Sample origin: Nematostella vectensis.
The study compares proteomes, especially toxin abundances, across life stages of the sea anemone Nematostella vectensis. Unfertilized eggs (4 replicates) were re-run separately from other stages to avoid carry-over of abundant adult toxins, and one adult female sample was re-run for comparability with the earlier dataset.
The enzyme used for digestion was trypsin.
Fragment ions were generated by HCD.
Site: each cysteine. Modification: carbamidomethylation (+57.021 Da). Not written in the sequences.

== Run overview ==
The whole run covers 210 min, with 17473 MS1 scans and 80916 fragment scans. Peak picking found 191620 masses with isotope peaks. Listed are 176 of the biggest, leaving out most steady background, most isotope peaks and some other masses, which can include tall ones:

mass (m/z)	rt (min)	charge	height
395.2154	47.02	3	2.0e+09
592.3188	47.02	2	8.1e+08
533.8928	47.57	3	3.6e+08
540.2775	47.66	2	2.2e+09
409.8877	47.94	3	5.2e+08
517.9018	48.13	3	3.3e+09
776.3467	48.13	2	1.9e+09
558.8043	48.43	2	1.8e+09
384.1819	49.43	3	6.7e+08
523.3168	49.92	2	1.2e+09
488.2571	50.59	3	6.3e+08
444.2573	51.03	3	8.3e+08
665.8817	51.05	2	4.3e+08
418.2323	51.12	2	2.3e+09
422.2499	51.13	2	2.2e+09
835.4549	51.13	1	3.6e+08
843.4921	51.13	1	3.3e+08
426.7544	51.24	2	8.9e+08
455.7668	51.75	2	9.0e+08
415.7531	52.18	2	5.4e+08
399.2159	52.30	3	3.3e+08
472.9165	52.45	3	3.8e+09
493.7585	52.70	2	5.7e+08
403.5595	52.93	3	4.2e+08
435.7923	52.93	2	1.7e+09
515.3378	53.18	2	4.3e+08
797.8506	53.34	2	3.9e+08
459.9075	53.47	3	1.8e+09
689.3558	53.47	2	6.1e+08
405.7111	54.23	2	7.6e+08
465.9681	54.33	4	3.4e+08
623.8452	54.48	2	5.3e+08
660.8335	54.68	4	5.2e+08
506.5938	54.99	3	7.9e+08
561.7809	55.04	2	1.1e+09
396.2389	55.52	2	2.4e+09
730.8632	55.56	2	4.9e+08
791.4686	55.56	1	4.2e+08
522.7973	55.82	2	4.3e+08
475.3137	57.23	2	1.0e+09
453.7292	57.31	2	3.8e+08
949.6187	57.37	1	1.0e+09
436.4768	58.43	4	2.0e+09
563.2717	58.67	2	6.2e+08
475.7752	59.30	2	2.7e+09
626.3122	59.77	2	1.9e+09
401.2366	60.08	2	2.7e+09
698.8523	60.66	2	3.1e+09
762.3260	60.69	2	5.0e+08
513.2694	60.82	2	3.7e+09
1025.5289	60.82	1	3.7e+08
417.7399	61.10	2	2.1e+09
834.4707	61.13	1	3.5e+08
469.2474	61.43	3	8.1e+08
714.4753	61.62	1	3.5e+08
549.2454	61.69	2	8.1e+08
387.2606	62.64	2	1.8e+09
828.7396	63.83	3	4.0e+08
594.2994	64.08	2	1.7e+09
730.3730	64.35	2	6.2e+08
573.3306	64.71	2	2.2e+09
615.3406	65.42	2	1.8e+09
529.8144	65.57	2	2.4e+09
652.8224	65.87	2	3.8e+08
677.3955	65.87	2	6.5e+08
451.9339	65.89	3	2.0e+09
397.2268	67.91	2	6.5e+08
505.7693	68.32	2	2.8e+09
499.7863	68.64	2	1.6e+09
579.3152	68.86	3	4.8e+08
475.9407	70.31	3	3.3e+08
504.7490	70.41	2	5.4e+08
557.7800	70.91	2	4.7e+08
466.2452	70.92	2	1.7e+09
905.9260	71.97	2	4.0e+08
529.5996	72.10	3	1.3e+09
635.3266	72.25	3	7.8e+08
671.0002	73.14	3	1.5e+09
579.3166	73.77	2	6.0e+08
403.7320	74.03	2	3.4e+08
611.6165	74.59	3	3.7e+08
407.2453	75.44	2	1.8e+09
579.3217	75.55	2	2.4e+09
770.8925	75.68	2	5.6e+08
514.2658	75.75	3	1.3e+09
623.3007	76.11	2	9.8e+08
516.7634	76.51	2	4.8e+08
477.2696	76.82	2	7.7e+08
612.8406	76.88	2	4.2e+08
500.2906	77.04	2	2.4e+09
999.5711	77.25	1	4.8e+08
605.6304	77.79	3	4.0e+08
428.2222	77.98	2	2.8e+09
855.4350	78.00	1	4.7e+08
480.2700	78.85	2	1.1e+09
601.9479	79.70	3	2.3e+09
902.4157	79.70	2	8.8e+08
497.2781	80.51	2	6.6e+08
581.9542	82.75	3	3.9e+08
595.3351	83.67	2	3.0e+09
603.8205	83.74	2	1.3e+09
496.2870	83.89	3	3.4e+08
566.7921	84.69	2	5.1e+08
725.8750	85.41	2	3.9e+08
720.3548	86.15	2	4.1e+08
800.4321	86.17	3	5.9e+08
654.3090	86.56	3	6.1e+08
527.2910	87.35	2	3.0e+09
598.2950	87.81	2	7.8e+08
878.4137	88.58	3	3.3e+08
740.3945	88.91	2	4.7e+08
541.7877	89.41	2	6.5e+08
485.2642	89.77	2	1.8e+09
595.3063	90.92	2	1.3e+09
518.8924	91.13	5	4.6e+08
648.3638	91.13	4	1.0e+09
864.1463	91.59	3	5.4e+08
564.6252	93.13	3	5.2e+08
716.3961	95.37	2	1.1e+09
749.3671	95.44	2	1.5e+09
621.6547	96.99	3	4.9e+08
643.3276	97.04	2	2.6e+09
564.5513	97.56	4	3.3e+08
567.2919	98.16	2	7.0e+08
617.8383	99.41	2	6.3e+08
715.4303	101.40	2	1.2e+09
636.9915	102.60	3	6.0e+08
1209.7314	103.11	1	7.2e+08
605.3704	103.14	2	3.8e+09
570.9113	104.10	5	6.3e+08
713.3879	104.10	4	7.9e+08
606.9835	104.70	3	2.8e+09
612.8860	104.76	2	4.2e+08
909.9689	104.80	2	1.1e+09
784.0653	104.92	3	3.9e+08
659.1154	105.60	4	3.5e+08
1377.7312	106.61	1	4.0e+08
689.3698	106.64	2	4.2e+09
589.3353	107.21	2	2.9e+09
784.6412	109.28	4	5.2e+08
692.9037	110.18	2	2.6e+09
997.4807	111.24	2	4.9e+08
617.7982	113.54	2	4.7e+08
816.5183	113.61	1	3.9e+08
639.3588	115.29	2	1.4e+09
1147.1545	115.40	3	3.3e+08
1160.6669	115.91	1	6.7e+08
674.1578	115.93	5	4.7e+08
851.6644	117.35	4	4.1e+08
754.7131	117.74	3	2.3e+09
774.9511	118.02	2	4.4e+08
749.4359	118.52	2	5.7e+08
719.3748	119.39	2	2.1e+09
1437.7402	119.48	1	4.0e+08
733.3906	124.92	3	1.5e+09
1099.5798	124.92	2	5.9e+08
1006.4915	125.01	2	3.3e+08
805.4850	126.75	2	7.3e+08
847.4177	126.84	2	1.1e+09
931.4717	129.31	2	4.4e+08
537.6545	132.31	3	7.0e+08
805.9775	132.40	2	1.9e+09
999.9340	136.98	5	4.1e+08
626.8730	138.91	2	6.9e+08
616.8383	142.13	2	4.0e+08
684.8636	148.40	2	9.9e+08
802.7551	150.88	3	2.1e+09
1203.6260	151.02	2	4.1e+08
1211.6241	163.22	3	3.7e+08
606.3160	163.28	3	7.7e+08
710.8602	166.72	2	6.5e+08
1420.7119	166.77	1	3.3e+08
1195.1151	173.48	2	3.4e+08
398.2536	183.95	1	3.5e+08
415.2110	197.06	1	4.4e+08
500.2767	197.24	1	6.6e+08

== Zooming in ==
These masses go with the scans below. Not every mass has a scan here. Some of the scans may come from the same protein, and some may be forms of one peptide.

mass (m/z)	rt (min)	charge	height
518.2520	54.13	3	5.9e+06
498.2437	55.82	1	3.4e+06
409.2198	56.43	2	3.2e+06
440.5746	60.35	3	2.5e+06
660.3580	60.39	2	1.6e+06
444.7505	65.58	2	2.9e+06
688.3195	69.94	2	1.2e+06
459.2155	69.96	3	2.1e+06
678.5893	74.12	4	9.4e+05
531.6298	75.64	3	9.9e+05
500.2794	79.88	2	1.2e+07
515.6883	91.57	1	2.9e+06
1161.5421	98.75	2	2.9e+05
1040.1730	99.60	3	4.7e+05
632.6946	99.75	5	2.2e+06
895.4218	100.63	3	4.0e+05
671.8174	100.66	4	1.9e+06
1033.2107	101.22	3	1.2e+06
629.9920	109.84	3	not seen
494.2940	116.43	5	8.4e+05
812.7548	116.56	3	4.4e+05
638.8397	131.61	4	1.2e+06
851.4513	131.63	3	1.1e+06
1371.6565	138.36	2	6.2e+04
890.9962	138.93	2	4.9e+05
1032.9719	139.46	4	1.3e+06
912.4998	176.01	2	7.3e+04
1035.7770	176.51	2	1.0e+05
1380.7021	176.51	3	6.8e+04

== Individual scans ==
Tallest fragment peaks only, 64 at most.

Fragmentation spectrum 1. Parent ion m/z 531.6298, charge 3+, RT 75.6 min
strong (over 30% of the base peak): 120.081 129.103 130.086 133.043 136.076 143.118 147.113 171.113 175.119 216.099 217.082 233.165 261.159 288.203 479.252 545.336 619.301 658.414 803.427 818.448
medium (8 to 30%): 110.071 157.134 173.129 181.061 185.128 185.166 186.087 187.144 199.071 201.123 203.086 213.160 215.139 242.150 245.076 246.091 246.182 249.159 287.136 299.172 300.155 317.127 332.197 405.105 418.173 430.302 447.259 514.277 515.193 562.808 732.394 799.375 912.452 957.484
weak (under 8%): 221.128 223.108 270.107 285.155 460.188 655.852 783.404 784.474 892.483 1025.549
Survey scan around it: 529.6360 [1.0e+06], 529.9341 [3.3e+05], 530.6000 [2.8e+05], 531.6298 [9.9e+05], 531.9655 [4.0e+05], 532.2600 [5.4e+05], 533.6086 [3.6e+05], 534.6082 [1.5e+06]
Top candidate: GILGQVLIDGHTQNK
Assignment confidence: 99%
Also possible: none in contention
Ion assignments:
129.103  y1-H2O
143.118  a2
147.113  y1
261.159  y2
130.086  y1-NH3
171.113  b2
110.071  H immonium
799.375  y7
562.808  y10^2+
912.452  y8
1025.549  y9

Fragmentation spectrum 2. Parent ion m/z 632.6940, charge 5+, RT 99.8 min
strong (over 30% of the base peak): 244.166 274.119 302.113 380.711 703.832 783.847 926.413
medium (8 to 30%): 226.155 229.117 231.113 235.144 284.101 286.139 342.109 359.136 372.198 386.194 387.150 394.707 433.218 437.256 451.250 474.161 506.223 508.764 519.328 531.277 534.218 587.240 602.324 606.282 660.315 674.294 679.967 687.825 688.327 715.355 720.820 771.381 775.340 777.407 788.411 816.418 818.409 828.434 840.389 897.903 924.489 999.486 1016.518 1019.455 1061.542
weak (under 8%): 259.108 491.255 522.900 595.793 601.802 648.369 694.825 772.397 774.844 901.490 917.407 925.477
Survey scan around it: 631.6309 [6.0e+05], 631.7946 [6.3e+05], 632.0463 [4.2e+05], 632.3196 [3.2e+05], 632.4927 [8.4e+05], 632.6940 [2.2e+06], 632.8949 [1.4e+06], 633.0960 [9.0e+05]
Top candidate: unknown

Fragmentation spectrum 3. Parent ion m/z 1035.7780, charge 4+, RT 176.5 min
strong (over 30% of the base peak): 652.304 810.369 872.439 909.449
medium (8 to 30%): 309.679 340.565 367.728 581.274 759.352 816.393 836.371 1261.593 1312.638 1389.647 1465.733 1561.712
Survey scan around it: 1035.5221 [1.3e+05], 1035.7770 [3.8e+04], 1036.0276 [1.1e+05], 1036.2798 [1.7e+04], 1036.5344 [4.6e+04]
Top candidate: SHIGDADYIAAFQQILLPIAYEFDPDIVLVSAGFDSAR isolated at M+2
Assignment confidence: 60%
Also possible: another sequence or form (prob. 40%)
Ion assignments:
810.369  y8
652.304  y6
909.449  y9
872.439  b16^2+
1261.593  b12
1389.647  b13
759.352  b14^2+
581.274  b6

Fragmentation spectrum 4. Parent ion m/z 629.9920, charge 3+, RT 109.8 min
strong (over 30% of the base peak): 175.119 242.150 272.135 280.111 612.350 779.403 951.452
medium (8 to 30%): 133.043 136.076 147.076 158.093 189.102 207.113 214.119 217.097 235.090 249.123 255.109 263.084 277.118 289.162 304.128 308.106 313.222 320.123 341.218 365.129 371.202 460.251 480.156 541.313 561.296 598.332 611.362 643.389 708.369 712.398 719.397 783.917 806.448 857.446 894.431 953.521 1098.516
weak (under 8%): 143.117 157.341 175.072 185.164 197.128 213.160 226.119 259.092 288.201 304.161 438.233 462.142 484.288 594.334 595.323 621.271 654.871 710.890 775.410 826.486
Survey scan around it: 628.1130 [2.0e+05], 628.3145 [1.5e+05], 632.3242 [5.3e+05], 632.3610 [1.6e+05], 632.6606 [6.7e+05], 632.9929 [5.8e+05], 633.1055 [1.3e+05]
Top candidate: SSFEEINKFYNQILR
Assignment confidence: 99%
Also possible: none in contention
Ion assignments:
175.119  y1
953.521  y7
806.448  y6
136.076  Y immonium
598.332  y9^2+
643.389  y5
158.093  y1-NH3
783.917  y12^2+
719.397  y11^2+
304.128  b3-H2O
147.076  a2
857.446  y13^2+
541.313  y8^2+
775.410  y12-NH3^2+
654.871  y10^2+
710.890  y11-NH3^2+
288.201  y2
175.072  b2

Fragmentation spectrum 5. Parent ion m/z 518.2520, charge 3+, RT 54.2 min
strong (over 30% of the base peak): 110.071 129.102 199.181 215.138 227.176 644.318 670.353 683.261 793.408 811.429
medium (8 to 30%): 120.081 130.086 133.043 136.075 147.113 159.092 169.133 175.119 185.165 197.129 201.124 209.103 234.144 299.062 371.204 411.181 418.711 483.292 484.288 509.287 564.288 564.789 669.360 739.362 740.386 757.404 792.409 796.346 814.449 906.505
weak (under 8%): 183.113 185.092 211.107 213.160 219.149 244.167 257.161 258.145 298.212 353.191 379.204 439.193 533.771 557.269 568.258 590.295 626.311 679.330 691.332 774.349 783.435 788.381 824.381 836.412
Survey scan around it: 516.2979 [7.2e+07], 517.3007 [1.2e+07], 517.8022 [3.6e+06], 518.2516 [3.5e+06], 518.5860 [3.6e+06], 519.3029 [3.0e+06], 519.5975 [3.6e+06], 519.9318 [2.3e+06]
Top candidate: HATEEDLLCLHSK
Assignment confidence: 99%
Also possible: none in contention
Ion assignments:
129.102  y1-H2O
683.261  b6
644.318  y5
110.071  H immonium
209.103  b2
796.346  b7
757.404  y6
371.204  y3
130.086  y1-NH3
234.144  y2
411.181  internal CLH
484.288  y4
147.113  y1
133.043  C(cam) immonium
439.193  b4
626.311  y5-H2O
379.204  y6^2+
353.191  y3-H2O

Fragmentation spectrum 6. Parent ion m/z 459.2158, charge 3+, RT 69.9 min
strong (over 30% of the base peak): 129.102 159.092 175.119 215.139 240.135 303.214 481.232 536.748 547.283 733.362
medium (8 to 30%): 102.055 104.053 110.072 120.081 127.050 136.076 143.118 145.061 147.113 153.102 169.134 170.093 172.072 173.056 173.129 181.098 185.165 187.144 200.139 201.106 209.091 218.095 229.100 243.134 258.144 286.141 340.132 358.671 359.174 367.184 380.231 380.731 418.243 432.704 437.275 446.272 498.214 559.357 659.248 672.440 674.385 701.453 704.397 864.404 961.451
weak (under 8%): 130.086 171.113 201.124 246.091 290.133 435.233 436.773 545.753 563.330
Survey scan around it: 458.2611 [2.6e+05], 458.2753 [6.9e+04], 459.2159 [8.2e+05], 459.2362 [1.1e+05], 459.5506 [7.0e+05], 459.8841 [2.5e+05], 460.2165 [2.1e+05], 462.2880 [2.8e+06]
Top candidate: DGIEPMWEDKR
Assignment confidence: 99%
Also possible: none in contention
Ion assignments:
536.748  y8-H2O^2+
303.214  y2
481.232  y7^2+
733.362  y5
175.119  y1
159.092  W immonium
215.139  internal IE-CO
547.283  y4
143.118  internal GI-CO
864.404  y6
104.053  M immonium
201.106  internal PM-CO
102.055  E immonium
243.134  internal IE
173.056  b2
367.184  y5^2+
145.061  a2
432.704  y6^2+
229.100  internal PM
258.144  a3
418.243  y3
961.451  y7
659.248  internal PMWED
286.141  b3
358.671  y5-NH3^2+
171.113  internal GI
545.753  y8^2+

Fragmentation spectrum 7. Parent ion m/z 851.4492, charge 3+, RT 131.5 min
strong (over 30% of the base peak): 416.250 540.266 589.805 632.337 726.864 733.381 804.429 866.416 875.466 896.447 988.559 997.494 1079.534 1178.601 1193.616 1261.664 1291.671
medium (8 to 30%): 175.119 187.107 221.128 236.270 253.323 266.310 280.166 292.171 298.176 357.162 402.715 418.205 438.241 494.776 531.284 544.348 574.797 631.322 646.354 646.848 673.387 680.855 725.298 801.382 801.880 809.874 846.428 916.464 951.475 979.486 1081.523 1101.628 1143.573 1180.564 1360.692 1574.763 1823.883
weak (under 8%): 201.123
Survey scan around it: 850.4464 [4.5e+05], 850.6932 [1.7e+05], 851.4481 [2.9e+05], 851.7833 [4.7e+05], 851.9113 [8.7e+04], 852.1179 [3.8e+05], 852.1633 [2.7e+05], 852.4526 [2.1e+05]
Top candidate: DVMQNHLLQVLCLIAMEKPATK
Assignment confidence: 99%
Also possible: none in contention
Ion assignments:
875.466  y8
416.250  y4
804.429  y7
988.559  y9
589.805  b10^2+
1178.601  b10
1079.534  b9
540.266  b9^2+
1291.671  b11
1261.664  y11
646.354  b11^2+
673.387  y6
951.475  b8
187.107  a2
544.348  y5
725.298  b6
494.776  y9^2+
1101.628  y10
402.715  y7^2+
438.241  y8^2+
Likely interfering peptide: TKHENSVFTVMENTLVGYCPVTYTTLNER (4+), giving y1 175.119, y3 418.205, y5 632.337, y6 733.381, y7 896.447, y8 997.494, b10 1143.573, y10 1193.616

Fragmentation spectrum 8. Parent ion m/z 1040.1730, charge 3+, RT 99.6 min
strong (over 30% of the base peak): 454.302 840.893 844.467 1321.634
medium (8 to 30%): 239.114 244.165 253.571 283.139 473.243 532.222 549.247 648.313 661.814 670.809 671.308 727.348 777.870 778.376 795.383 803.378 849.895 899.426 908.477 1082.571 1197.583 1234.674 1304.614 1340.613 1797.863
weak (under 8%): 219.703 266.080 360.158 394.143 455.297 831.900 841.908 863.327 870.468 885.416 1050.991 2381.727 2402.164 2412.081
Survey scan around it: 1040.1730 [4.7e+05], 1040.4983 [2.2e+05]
Top candidate: HTISDRDGESIELTSGVPNAMIFVQNCK
Assignment confidence: 90%
Also possible: none in contention
Ion assignments:
1321.634  y11
840.893  b16-H2O^2+
795.383  y6
727.348  b13^2+
671.308  b12^2+ isotope
899.426  b17^2+
670.809  b12^2+
778.376  b14^2+ isotope
648.313  y5
849.895  b16^2+
908.477  y7
239.114  b2
1304.614  y11-NH3
661.814  b12-H2O^2+
1797.863  b17
1340.613  b12
283.139  internal PNA
777.870  b14^2+
549.247  y4
532.222  y4-NH3

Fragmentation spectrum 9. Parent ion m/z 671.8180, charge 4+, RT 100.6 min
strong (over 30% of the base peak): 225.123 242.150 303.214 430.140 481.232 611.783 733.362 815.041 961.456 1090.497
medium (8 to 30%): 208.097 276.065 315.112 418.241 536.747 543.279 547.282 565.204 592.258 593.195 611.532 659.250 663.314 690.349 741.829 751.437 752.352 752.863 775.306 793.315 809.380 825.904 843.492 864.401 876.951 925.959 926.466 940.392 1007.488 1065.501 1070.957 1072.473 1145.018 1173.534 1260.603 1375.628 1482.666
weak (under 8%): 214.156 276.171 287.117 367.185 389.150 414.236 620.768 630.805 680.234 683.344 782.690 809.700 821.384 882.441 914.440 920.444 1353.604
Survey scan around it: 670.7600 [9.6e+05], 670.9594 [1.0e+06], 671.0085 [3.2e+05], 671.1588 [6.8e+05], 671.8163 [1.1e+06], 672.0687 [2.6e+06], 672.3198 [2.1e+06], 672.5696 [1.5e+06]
Relative to scan 6, the neutral mass is about 1308.62 Da heavier. Shared peaks include that scan's y2, y3, y4, y5, y5^2+, y6, y7 and y7^2+.
Top candidate: LQPGCDYSLFKDGIEPMWEDKR
Assignment confidence: 99%
Also possible: none in contention
Ion assignments:
961.456  y7
303.214  y2
815.041  y20^3+
242.150  b2
481.232  y7^2+
733.362  y5
430.140  internal PGCD
225.123  b2-NH3
611.783  y20^4+ isotope
1090.497  y8
611.532  y20^4+
1173.534  y19^2+
1260.603  y10
547.282  y4
1375.628  y11
1007.488  y16^2+
315.112  internal PGC
864.401  y6
536.747  y8-H2O^2+
926.466  y15^2+ isotope
659.250  internal PMWED
276.065  internal CD
825.904  y13^2+
418.241  y3
925.959  y15^2+
1145.018  y18^2+
882.441  y14^2+
782.690  y19^3+
414.236  internal KDGI
276.171  internal FK
630.805  y10^2+
214.156  a2
680.234  internal PGCDYS
367.185  y5^2+

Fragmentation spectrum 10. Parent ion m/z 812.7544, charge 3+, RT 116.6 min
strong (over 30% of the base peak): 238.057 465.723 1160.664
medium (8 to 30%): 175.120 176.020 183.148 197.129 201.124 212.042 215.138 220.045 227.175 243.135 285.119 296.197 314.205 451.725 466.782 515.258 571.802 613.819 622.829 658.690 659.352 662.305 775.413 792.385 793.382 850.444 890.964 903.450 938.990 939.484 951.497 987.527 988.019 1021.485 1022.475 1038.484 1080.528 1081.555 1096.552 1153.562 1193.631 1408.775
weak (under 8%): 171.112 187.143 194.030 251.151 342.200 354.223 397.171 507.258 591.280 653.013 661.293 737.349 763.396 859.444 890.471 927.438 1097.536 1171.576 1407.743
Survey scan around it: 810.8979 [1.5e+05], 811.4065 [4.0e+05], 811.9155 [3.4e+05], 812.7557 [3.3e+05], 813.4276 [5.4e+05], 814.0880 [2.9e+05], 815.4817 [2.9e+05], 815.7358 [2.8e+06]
Top candidate: [+43.0058]-ILHEAEGHVITLETLNGEVYR
Assignment confidence: 30%
Also possible: another sequence or form (prob. 70%)
Ion assignments:
465.723  b8^2+
515.258  b9^2+
175.120  y1
1080.528  y9
951.497  y8
296.197  internal VIT-H2O
571.802  b10^2+
850.444  y7
314.205  internal VIT
793.382  b7
1193.631  y10
1407.743  y12
737.349  y6

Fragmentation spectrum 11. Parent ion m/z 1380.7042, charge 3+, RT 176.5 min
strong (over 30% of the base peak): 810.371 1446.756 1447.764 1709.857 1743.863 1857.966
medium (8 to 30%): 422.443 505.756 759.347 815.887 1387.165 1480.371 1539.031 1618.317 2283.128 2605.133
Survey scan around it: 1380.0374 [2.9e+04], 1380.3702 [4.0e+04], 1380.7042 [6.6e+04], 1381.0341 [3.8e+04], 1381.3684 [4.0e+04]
Top candidate: SHIGDADYIAAFQQILLPIAYEFDPDIVLVSAGFDSAR isolated at M+2
Assignment confidence: 60%
Also possible: another sequence or form (prob. 40%)
Ion assignments:
1447.764  y14 isotope
1446.756  y14
810.371  y8
1743.863  b16
759.347  b14^2+
815.887  b15^2+

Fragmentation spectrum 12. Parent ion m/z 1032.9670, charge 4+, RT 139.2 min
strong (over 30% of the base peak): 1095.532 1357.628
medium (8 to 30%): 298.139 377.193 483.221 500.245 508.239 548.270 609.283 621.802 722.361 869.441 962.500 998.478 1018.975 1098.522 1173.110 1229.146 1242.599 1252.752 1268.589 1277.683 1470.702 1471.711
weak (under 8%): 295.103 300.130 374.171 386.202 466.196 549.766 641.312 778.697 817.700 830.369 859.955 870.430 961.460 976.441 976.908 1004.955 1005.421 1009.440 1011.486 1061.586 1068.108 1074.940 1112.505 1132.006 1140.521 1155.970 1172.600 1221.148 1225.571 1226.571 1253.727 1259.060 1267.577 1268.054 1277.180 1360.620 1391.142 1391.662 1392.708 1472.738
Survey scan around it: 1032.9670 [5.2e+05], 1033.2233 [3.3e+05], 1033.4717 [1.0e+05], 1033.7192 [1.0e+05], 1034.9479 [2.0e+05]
Top candidate: unassigned

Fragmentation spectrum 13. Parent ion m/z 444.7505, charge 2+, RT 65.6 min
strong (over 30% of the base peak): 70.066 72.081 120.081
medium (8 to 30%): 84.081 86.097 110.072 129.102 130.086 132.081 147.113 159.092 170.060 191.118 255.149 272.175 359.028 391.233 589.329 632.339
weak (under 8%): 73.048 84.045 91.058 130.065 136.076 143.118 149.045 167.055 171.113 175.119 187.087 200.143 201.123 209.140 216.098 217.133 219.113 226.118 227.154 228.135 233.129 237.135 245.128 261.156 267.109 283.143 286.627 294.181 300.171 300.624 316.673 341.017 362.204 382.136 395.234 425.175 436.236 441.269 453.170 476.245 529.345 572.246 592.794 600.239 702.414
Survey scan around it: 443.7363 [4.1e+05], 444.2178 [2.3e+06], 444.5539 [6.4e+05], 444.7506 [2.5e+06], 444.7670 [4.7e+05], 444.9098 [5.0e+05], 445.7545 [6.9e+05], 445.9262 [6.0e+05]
Top candidate: WLINTNK
Assignment confidence: 99%
Also possible: none in contention
Ion assignments:
159.092  W immonium
86.097  L/I immonium
129.102  y1-H2O
272.175  a2
84.081  K-NH3 immonium
589.329  y5
147.113  y1
130.086  y1-NH3
300.171  b2
702.414  y6
476.245  y4
362.204  y3
436.236  precursor-NH3^2+
261.156  y2

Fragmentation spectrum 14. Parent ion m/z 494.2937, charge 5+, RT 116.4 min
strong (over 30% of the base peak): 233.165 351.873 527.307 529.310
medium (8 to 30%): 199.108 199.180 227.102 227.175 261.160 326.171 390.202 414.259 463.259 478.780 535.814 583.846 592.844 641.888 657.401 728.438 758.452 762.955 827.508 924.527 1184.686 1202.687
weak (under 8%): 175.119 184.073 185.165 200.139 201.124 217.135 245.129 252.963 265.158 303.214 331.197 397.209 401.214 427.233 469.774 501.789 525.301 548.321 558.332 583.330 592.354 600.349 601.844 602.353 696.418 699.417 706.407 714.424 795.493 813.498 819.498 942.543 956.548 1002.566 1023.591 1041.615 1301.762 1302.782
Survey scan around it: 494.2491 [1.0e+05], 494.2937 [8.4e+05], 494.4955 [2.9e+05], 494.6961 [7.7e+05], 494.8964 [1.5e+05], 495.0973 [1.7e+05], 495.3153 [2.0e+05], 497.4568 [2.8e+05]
Top candidate: FLEVLRPFISVLPEVAKPERK
Assignment confidence: 99%
Also possible: none in contention
Ion assignments:
527.307  y9^2+
529.310  y4
233.165  a2
351.873  y9^3+
227.102  internal PE
1184.686  b10-H2O
728.438  y6
261.160  b2
827.508  y7
326.171  internal PEV
478.780  y8^2+
414.259  y7^2+
1202.687  b10
199.108  internal PE-CO
657.401  y5
390.202  b3
758.452  b6
583.846  y10^2+
592.844  b10-H2O^2+
265.158  y4^2+
397.209  internal PEVA
469.774  y8-H2O^2+
602.353  b5
201.124  internal IS
601.844  b10^2+
956.548  y8
245.129  internal PF
525.301  internal PEVAK
303.214  y2
200.139  internal AK
1002.566  b8
699.417  b12-NH3^2+
558.332  b9^2+
501.789  b8^2+
217.135  internal PF-CO
1301.762  b11

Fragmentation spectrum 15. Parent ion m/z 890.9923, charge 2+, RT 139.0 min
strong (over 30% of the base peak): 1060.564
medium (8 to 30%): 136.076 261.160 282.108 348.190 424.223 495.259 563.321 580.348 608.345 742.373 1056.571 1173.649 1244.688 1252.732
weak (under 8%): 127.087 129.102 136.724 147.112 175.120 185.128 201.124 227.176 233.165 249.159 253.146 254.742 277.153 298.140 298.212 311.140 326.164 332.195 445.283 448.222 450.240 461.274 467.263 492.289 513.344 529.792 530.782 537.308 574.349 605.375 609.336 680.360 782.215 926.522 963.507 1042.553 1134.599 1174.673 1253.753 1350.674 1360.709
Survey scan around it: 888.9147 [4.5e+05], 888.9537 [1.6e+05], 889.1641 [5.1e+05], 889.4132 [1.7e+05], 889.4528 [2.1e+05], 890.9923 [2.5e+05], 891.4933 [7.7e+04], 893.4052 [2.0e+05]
Top candidate: LFYLALPPSVFVDATK
Assignment confidence: 90%
Also possible: none in contention
Ion assignments:
1060.564  y10
136.076  Y immonium
495.259  internal FYLA
424.223  b3
608.345  b5
261.160  b2
580.348  a5
348.190  internal YLA
1173.649  y11
1244.688  y12
233.165  a2
461.274  internal YLAL
537.308  b4
277.153  internal YL
298.212  internal LAL
530.782  y10^2+
963.507  y9
129.102  y1-H2O
1042.553  y10-H2O
147.112  y1
680.360  y6
311.140  internal FY
185.128  internal LA
249.159  internal YL-CO

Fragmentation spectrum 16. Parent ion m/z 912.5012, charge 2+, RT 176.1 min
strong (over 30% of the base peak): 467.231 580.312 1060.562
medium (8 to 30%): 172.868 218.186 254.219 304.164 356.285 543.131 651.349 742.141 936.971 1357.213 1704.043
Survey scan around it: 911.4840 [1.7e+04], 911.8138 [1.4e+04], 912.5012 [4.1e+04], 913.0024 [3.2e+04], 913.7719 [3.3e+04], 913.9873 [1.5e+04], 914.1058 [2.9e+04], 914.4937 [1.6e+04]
Top candidate: [+43.0058]-LFYLALPPSVFVDATK
Assignment confidence: 40%
Also possible: another sequence or form (prob. 60%)
Ion assignments:
1060.562  y10
467.231  b3
580.312  b4
304.164  b2
651.349  b5

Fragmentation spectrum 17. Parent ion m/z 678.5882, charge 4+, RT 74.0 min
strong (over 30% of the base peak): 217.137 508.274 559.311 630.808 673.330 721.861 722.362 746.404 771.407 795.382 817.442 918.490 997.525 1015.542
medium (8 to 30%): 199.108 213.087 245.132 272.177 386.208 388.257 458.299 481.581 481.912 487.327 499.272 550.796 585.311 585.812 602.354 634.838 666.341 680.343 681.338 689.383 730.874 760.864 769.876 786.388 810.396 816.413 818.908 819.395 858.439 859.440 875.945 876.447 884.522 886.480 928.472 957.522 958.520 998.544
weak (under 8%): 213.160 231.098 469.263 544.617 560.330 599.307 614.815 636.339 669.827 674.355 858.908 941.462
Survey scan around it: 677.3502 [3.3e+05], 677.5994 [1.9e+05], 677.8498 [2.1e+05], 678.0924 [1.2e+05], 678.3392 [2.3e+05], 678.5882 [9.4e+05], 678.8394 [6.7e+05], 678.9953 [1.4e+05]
Top candidate: unassigned

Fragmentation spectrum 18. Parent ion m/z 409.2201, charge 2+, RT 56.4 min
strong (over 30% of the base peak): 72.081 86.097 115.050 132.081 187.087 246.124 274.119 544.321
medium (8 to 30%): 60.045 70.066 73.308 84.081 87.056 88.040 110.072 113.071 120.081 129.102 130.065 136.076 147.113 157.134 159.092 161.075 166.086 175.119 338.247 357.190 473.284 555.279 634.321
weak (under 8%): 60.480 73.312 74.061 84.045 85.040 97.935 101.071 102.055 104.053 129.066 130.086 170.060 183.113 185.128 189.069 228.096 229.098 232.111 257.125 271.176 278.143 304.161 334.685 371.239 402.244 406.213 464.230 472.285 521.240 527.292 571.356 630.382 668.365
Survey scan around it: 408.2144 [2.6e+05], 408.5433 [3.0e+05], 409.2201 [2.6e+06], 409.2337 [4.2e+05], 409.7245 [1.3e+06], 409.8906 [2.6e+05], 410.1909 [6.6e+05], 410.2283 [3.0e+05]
Top candidate: SWAANLR
Assignment confidence: 95%
Also possible: none in contention
Ion assignments:
544.321  y5
246.124  a2
86.097  L/I immonium
274.119  b2
175.119  y1
473.284  y4
60.045  a1
159.092  W immonium
357.190  y6-NH3^2+
87.056  N immonium
257.125  internal AAN
402.244  y3
271.176  y2-NH3
527.292  y5-NH3

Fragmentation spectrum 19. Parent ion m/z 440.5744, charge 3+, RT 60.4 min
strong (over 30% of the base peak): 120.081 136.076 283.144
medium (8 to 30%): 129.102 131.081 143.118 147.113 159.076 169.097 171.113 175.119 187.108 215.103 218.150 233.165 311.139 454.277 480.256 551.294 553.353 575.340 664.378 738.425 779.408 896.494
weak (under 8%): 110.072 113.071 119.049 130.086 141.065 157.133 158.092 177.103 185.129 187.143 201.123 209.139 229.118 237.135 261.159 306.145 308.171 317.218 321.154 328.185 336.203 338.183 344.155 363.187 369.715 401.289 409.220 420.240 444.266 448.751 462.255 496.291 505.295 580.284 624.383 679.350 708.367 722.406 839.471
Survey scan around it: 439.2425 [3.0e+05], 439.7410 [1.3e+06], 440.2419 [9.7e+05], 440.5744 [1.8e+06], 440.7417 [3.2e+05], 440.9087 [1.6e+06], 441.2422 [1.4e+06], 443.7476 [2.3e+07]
Top candidate: YFIGTNAVHVAK
Assignment confidence: 99%
Also possible: none in contention
Ion assignments:
136.076  Y immonium
120.081  F immonium
283.144  a2
233.165  internal FI-CO
311.139  b2
896.494  y9
147.113  y1
129.102  y1-H2O
159.076  internal GT
454.277  y4
171.113  internal IG
738.425  y7
131.081  internal GT-CO
143.118  internal IG-CO
218.150  y2
110.072  H immonium
237.135  internal VH
130.086  y1-NH3
624.383  y6
448.751  y9^2+
317.218  y3
261.159  internal FI
201.123  y2-NH3
420.240  y8^2+
505.295  y10^2+
308.171  internal AVH
839.471  y8
209.139  internal VH-CO
496.291  y10-H2O^2+
344.155  internal GTNA
141.065  internal GT-H2O
369.715  y7^2+
336.203  internal VHV
Likely interfering peptide: VDLAAAYR (2+), giving y1 175.119, b2 215.103, b3 328.185, y2 338.183, y3 409.220, y4 480.256, y5 551.294, y6 664.378, y7 779.408

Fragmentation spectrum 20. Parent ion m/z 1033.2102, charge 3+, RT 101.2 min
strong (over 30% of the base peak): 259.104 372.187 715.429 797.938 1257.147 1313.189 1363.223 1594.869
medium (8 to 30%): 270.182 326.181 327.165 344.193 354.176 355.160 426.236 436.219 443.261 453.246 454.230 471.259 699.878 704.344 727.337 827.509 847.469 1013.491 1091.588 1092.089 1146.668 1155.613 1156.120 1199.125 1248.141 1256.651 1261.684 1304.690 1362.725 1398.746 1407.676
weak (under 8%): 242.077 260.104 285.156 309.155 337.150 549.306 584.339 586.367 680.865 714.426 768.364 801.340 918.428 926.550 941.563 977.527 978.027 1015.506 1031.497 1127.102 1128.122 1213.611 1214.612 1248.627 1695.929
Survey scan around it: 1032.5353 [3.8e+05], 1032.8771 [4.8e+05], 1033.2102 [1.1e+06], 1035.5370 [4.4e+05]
Top candidate: SNGLVIDSGATQTSAVPVHDGYVLQQAIVR isolated at M+2
Assignment confidence: 98%
Also possible: none in contention
Ion assignments:
1594.869  y14
715.429  y6 isotope
259.104  b3
1257.147  y24^2+ isotope
1313.189  y25^2+
372.187  b4
1363.223  y26^2+ isotope
797.938  y14^2+
1256.651  y24^2+
344.193  a4
1199.125  y23^2+
471.259  b5
1146.668  y10
454.230  b5-NH3
355.160  b4-NH3
1156.120  y22^2+ isotope
1092.089  y20^2+ isotope
1362.725  y26^2+
354.176  b4-H2O
1261.684  y11
453.246  b5-H2O
443.261  a5
1155.613  y22^2+
1398.746  y12
847.469  y15^2+
699.878  y12^2+
1248.141  y24-NH3^2+
270.182  internal GLV
827.509  y7
1091.588  y20^2+
714.426  y6
285.156  internal NGL
1127.102  y21^2+
584.339  b6
586.367  y5
242.077  b3-NH3
1015.506  b11

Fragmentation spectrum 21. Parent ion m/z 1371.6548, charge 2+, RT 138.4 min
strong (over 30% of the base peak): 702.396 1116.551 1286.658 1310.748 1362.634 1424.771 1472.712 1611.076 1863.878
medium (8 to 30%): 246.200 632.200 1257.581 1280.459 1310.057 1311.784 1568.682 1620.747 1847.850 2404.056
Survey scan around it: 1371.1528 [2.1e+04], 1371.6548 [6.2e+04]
Top candidate: NITSFDTVEDFWGIYNHIQQASR isolated at M+1
Assignment confidence: 90%
Also possible: none in contention
Ion assignments:
1286.658  y11
1362.634  precursor-NH3^2+
1863.878  y15
1116.551  y9
702.396  y6
1472.712  y12
1257.581  y21^2+

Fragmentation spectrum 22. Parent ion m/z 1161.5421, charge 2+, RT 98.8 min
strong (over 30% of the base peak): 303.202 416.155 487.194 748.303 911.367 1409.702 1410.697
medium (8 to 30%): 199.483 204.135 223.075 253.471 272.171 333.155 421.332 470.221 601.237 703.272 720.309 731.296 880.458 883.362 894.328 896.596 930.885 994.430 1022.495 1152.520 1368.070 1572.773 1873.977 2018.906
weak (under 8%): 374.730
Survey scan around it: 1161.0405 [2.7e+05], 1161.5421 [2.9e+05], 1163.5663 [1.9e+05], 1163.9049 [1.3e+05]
Top candidate: YDHANFYPFSAQANYDIVGK isolated at M+2
Assignment confidence: 90%
Also possible: none in contention
Ion assignments:
1410.697  y13 isotope
911.367  b7
1409.702  y13
416.155  b3
748.303  b6
487.194  b4
303.202  y3
204.135  y2
601.237  b5
720.309  a6
1572.773  y14
333.155  internal ANF

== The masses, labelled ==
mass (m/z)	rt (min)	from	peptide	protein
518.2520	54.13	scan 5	HATEEDLLCLHSK	Histone deacetylase domain-containing protein (A7SSG8)
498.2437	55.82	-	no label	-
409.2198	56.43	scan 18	SWAANLR	EIF-4F 25 kDa subunit (A7REQ6)
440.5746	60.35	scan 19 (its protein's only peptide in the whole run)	YFIGTNAVHVAK	Actin-like protein 6A (A7REX7) (rests on one peptide)
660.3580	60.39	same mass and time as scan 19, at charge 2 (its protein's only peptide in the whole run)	YFIGTNAVHVAK	Actin-like protein 6A (A7REX7) (rests on one peptide)
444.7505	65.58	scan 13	WLINTNK	EIF-4F 25 kDa subunit (A7REQ6)
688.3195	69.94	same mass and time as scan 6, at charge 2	DGIEPMWEDKR	EIF-4F 25 kDa subunit (A7REQ6)
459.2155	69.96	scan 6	DGIEPMWEDKR	EIF-4F 25 kDa subunit (A7REQ6)
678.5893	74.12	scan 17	no label	-
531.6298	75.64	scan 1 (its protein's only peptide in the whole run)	GILGQVLIDGHTQNK	Beta-galactosidase (A7SEC4) (rests on one peptide)
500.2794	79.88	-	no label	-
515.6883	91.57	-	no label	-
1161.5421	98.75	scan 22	YDHANFYPFSAQANYDIVGK isolated at M+2	Histone deacetylase domain-containing protein (A7SSG8)
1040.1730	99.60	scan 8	HTISDRDGESIELTSGVPNAMIFVQNCK	C-CAP/cofactor C-like domain-containing protein (A7S3Z2)
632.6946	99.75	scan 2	no label	-
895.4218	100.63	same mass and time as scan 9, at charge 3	LQPGCDYSLFKDGIEPMWEDKR	EIF-4F 25 kDa subunit (A7REQ6)
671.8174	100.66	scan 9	LQPGCDYSLFKDGIEPMWEDKR	EIF-4F 25 kDa subunit (A7REQ6)
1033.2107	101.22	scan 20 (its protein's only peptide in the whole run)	SNGLVIDSGATQTSAVPVHDGYVLQQAIVR isolated at M+2	Actin-like protein 6A (A7REX7) (rests on one peptide)
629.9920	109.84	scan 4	SSFEEINKFYNQILR	Small monomeric GTPase (A7SAS1)
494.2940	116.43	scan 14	FLEVLRPFISVLPEVAKPERK	Translocon Sec61/SecY plug domain-containing protein (A7SJW4)
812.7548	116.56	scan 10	[+43.0058]-ILHEAEGHVITLETLNGEVYR (only a guess)	Small nuclear ribonucleoprotein Sm D3 (A7RM92), if the peptide is right
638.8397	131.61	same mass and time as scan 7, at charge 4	DVMQNHLLQVLCLIAMEKPATK	Glucose-6-phosphate 1-dehydrogenase (A7SRK6)
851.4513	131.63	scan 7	DVMQNHLLQVLCLIAMEKPATK	Glucose-6-phosphate 1-dehydrogenase (A7SRK6)
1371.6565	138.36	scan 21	NITSFDTVEDFWGIYNHIQQASR isolated at M+1	EIF-4F 25 kDa subunit (A7REQ6)
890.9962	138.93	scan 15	LFYLALPPSVFVDATK	Glucose-6-phosphate 1-dehydrogenase (A7SRK6)
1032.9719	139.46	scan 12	no label	-
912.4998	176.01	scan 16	[+43.0058]-LFYLALPPSVFVDATK (only a guess)	Glucose-6-phosphate 1-dehydrogenase (A7SRK6), if the peptide is right
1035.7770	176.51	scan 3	SHIGDADYIAAFQQILLPIAYEFDPDIVLVSAGFDSAR isolated at M+2 (uncertain)	Histone deacetylase domain-containing protein (A7SSG8), if the peptide is right
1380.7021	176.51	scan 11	SHIGDADYIAAFQQILLPIAYEFDPDIVLVSAGFDSAR isolated at M+2 (uncertain)	Histone deacetylase domain-containing protein (A7SSG8), if the peptide is right

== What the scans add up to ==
- Scans 5 and 22: 2 peptides of Histone deacetylase domain-containing protein (NEMVEDRAFT_v1g11424, A7SSG8). These scans cover residues 59-71 and 208-227 of its 369 residues. Scans 3 and 11 may belong here too.
- Scans 6, 9, 13, 18 and 21: 5 peptides of EIF-4F 25 kDa subunit (NEMVEDRAFT_v1g196099, A7REQ6). These scans cover residues 21-72 and 79-85 of its 183 residues.
- Scans 7 and 15: 2 peptides of Glucose-6-phosphate 1-dehydrogenase (NEMVEDRAFT_v1g246951, A7SRK6). These scans cover residues 70-85 and 191-212 of its 452 residues. Scan 16 may belong here too.
- Scans 19 and 20: 2 peptides of Actin-like protein 6A (NEMVEDRAFT_v1g157748, A7REX7). These scans cover residues 72-83 and 169-198 of its 433 residues.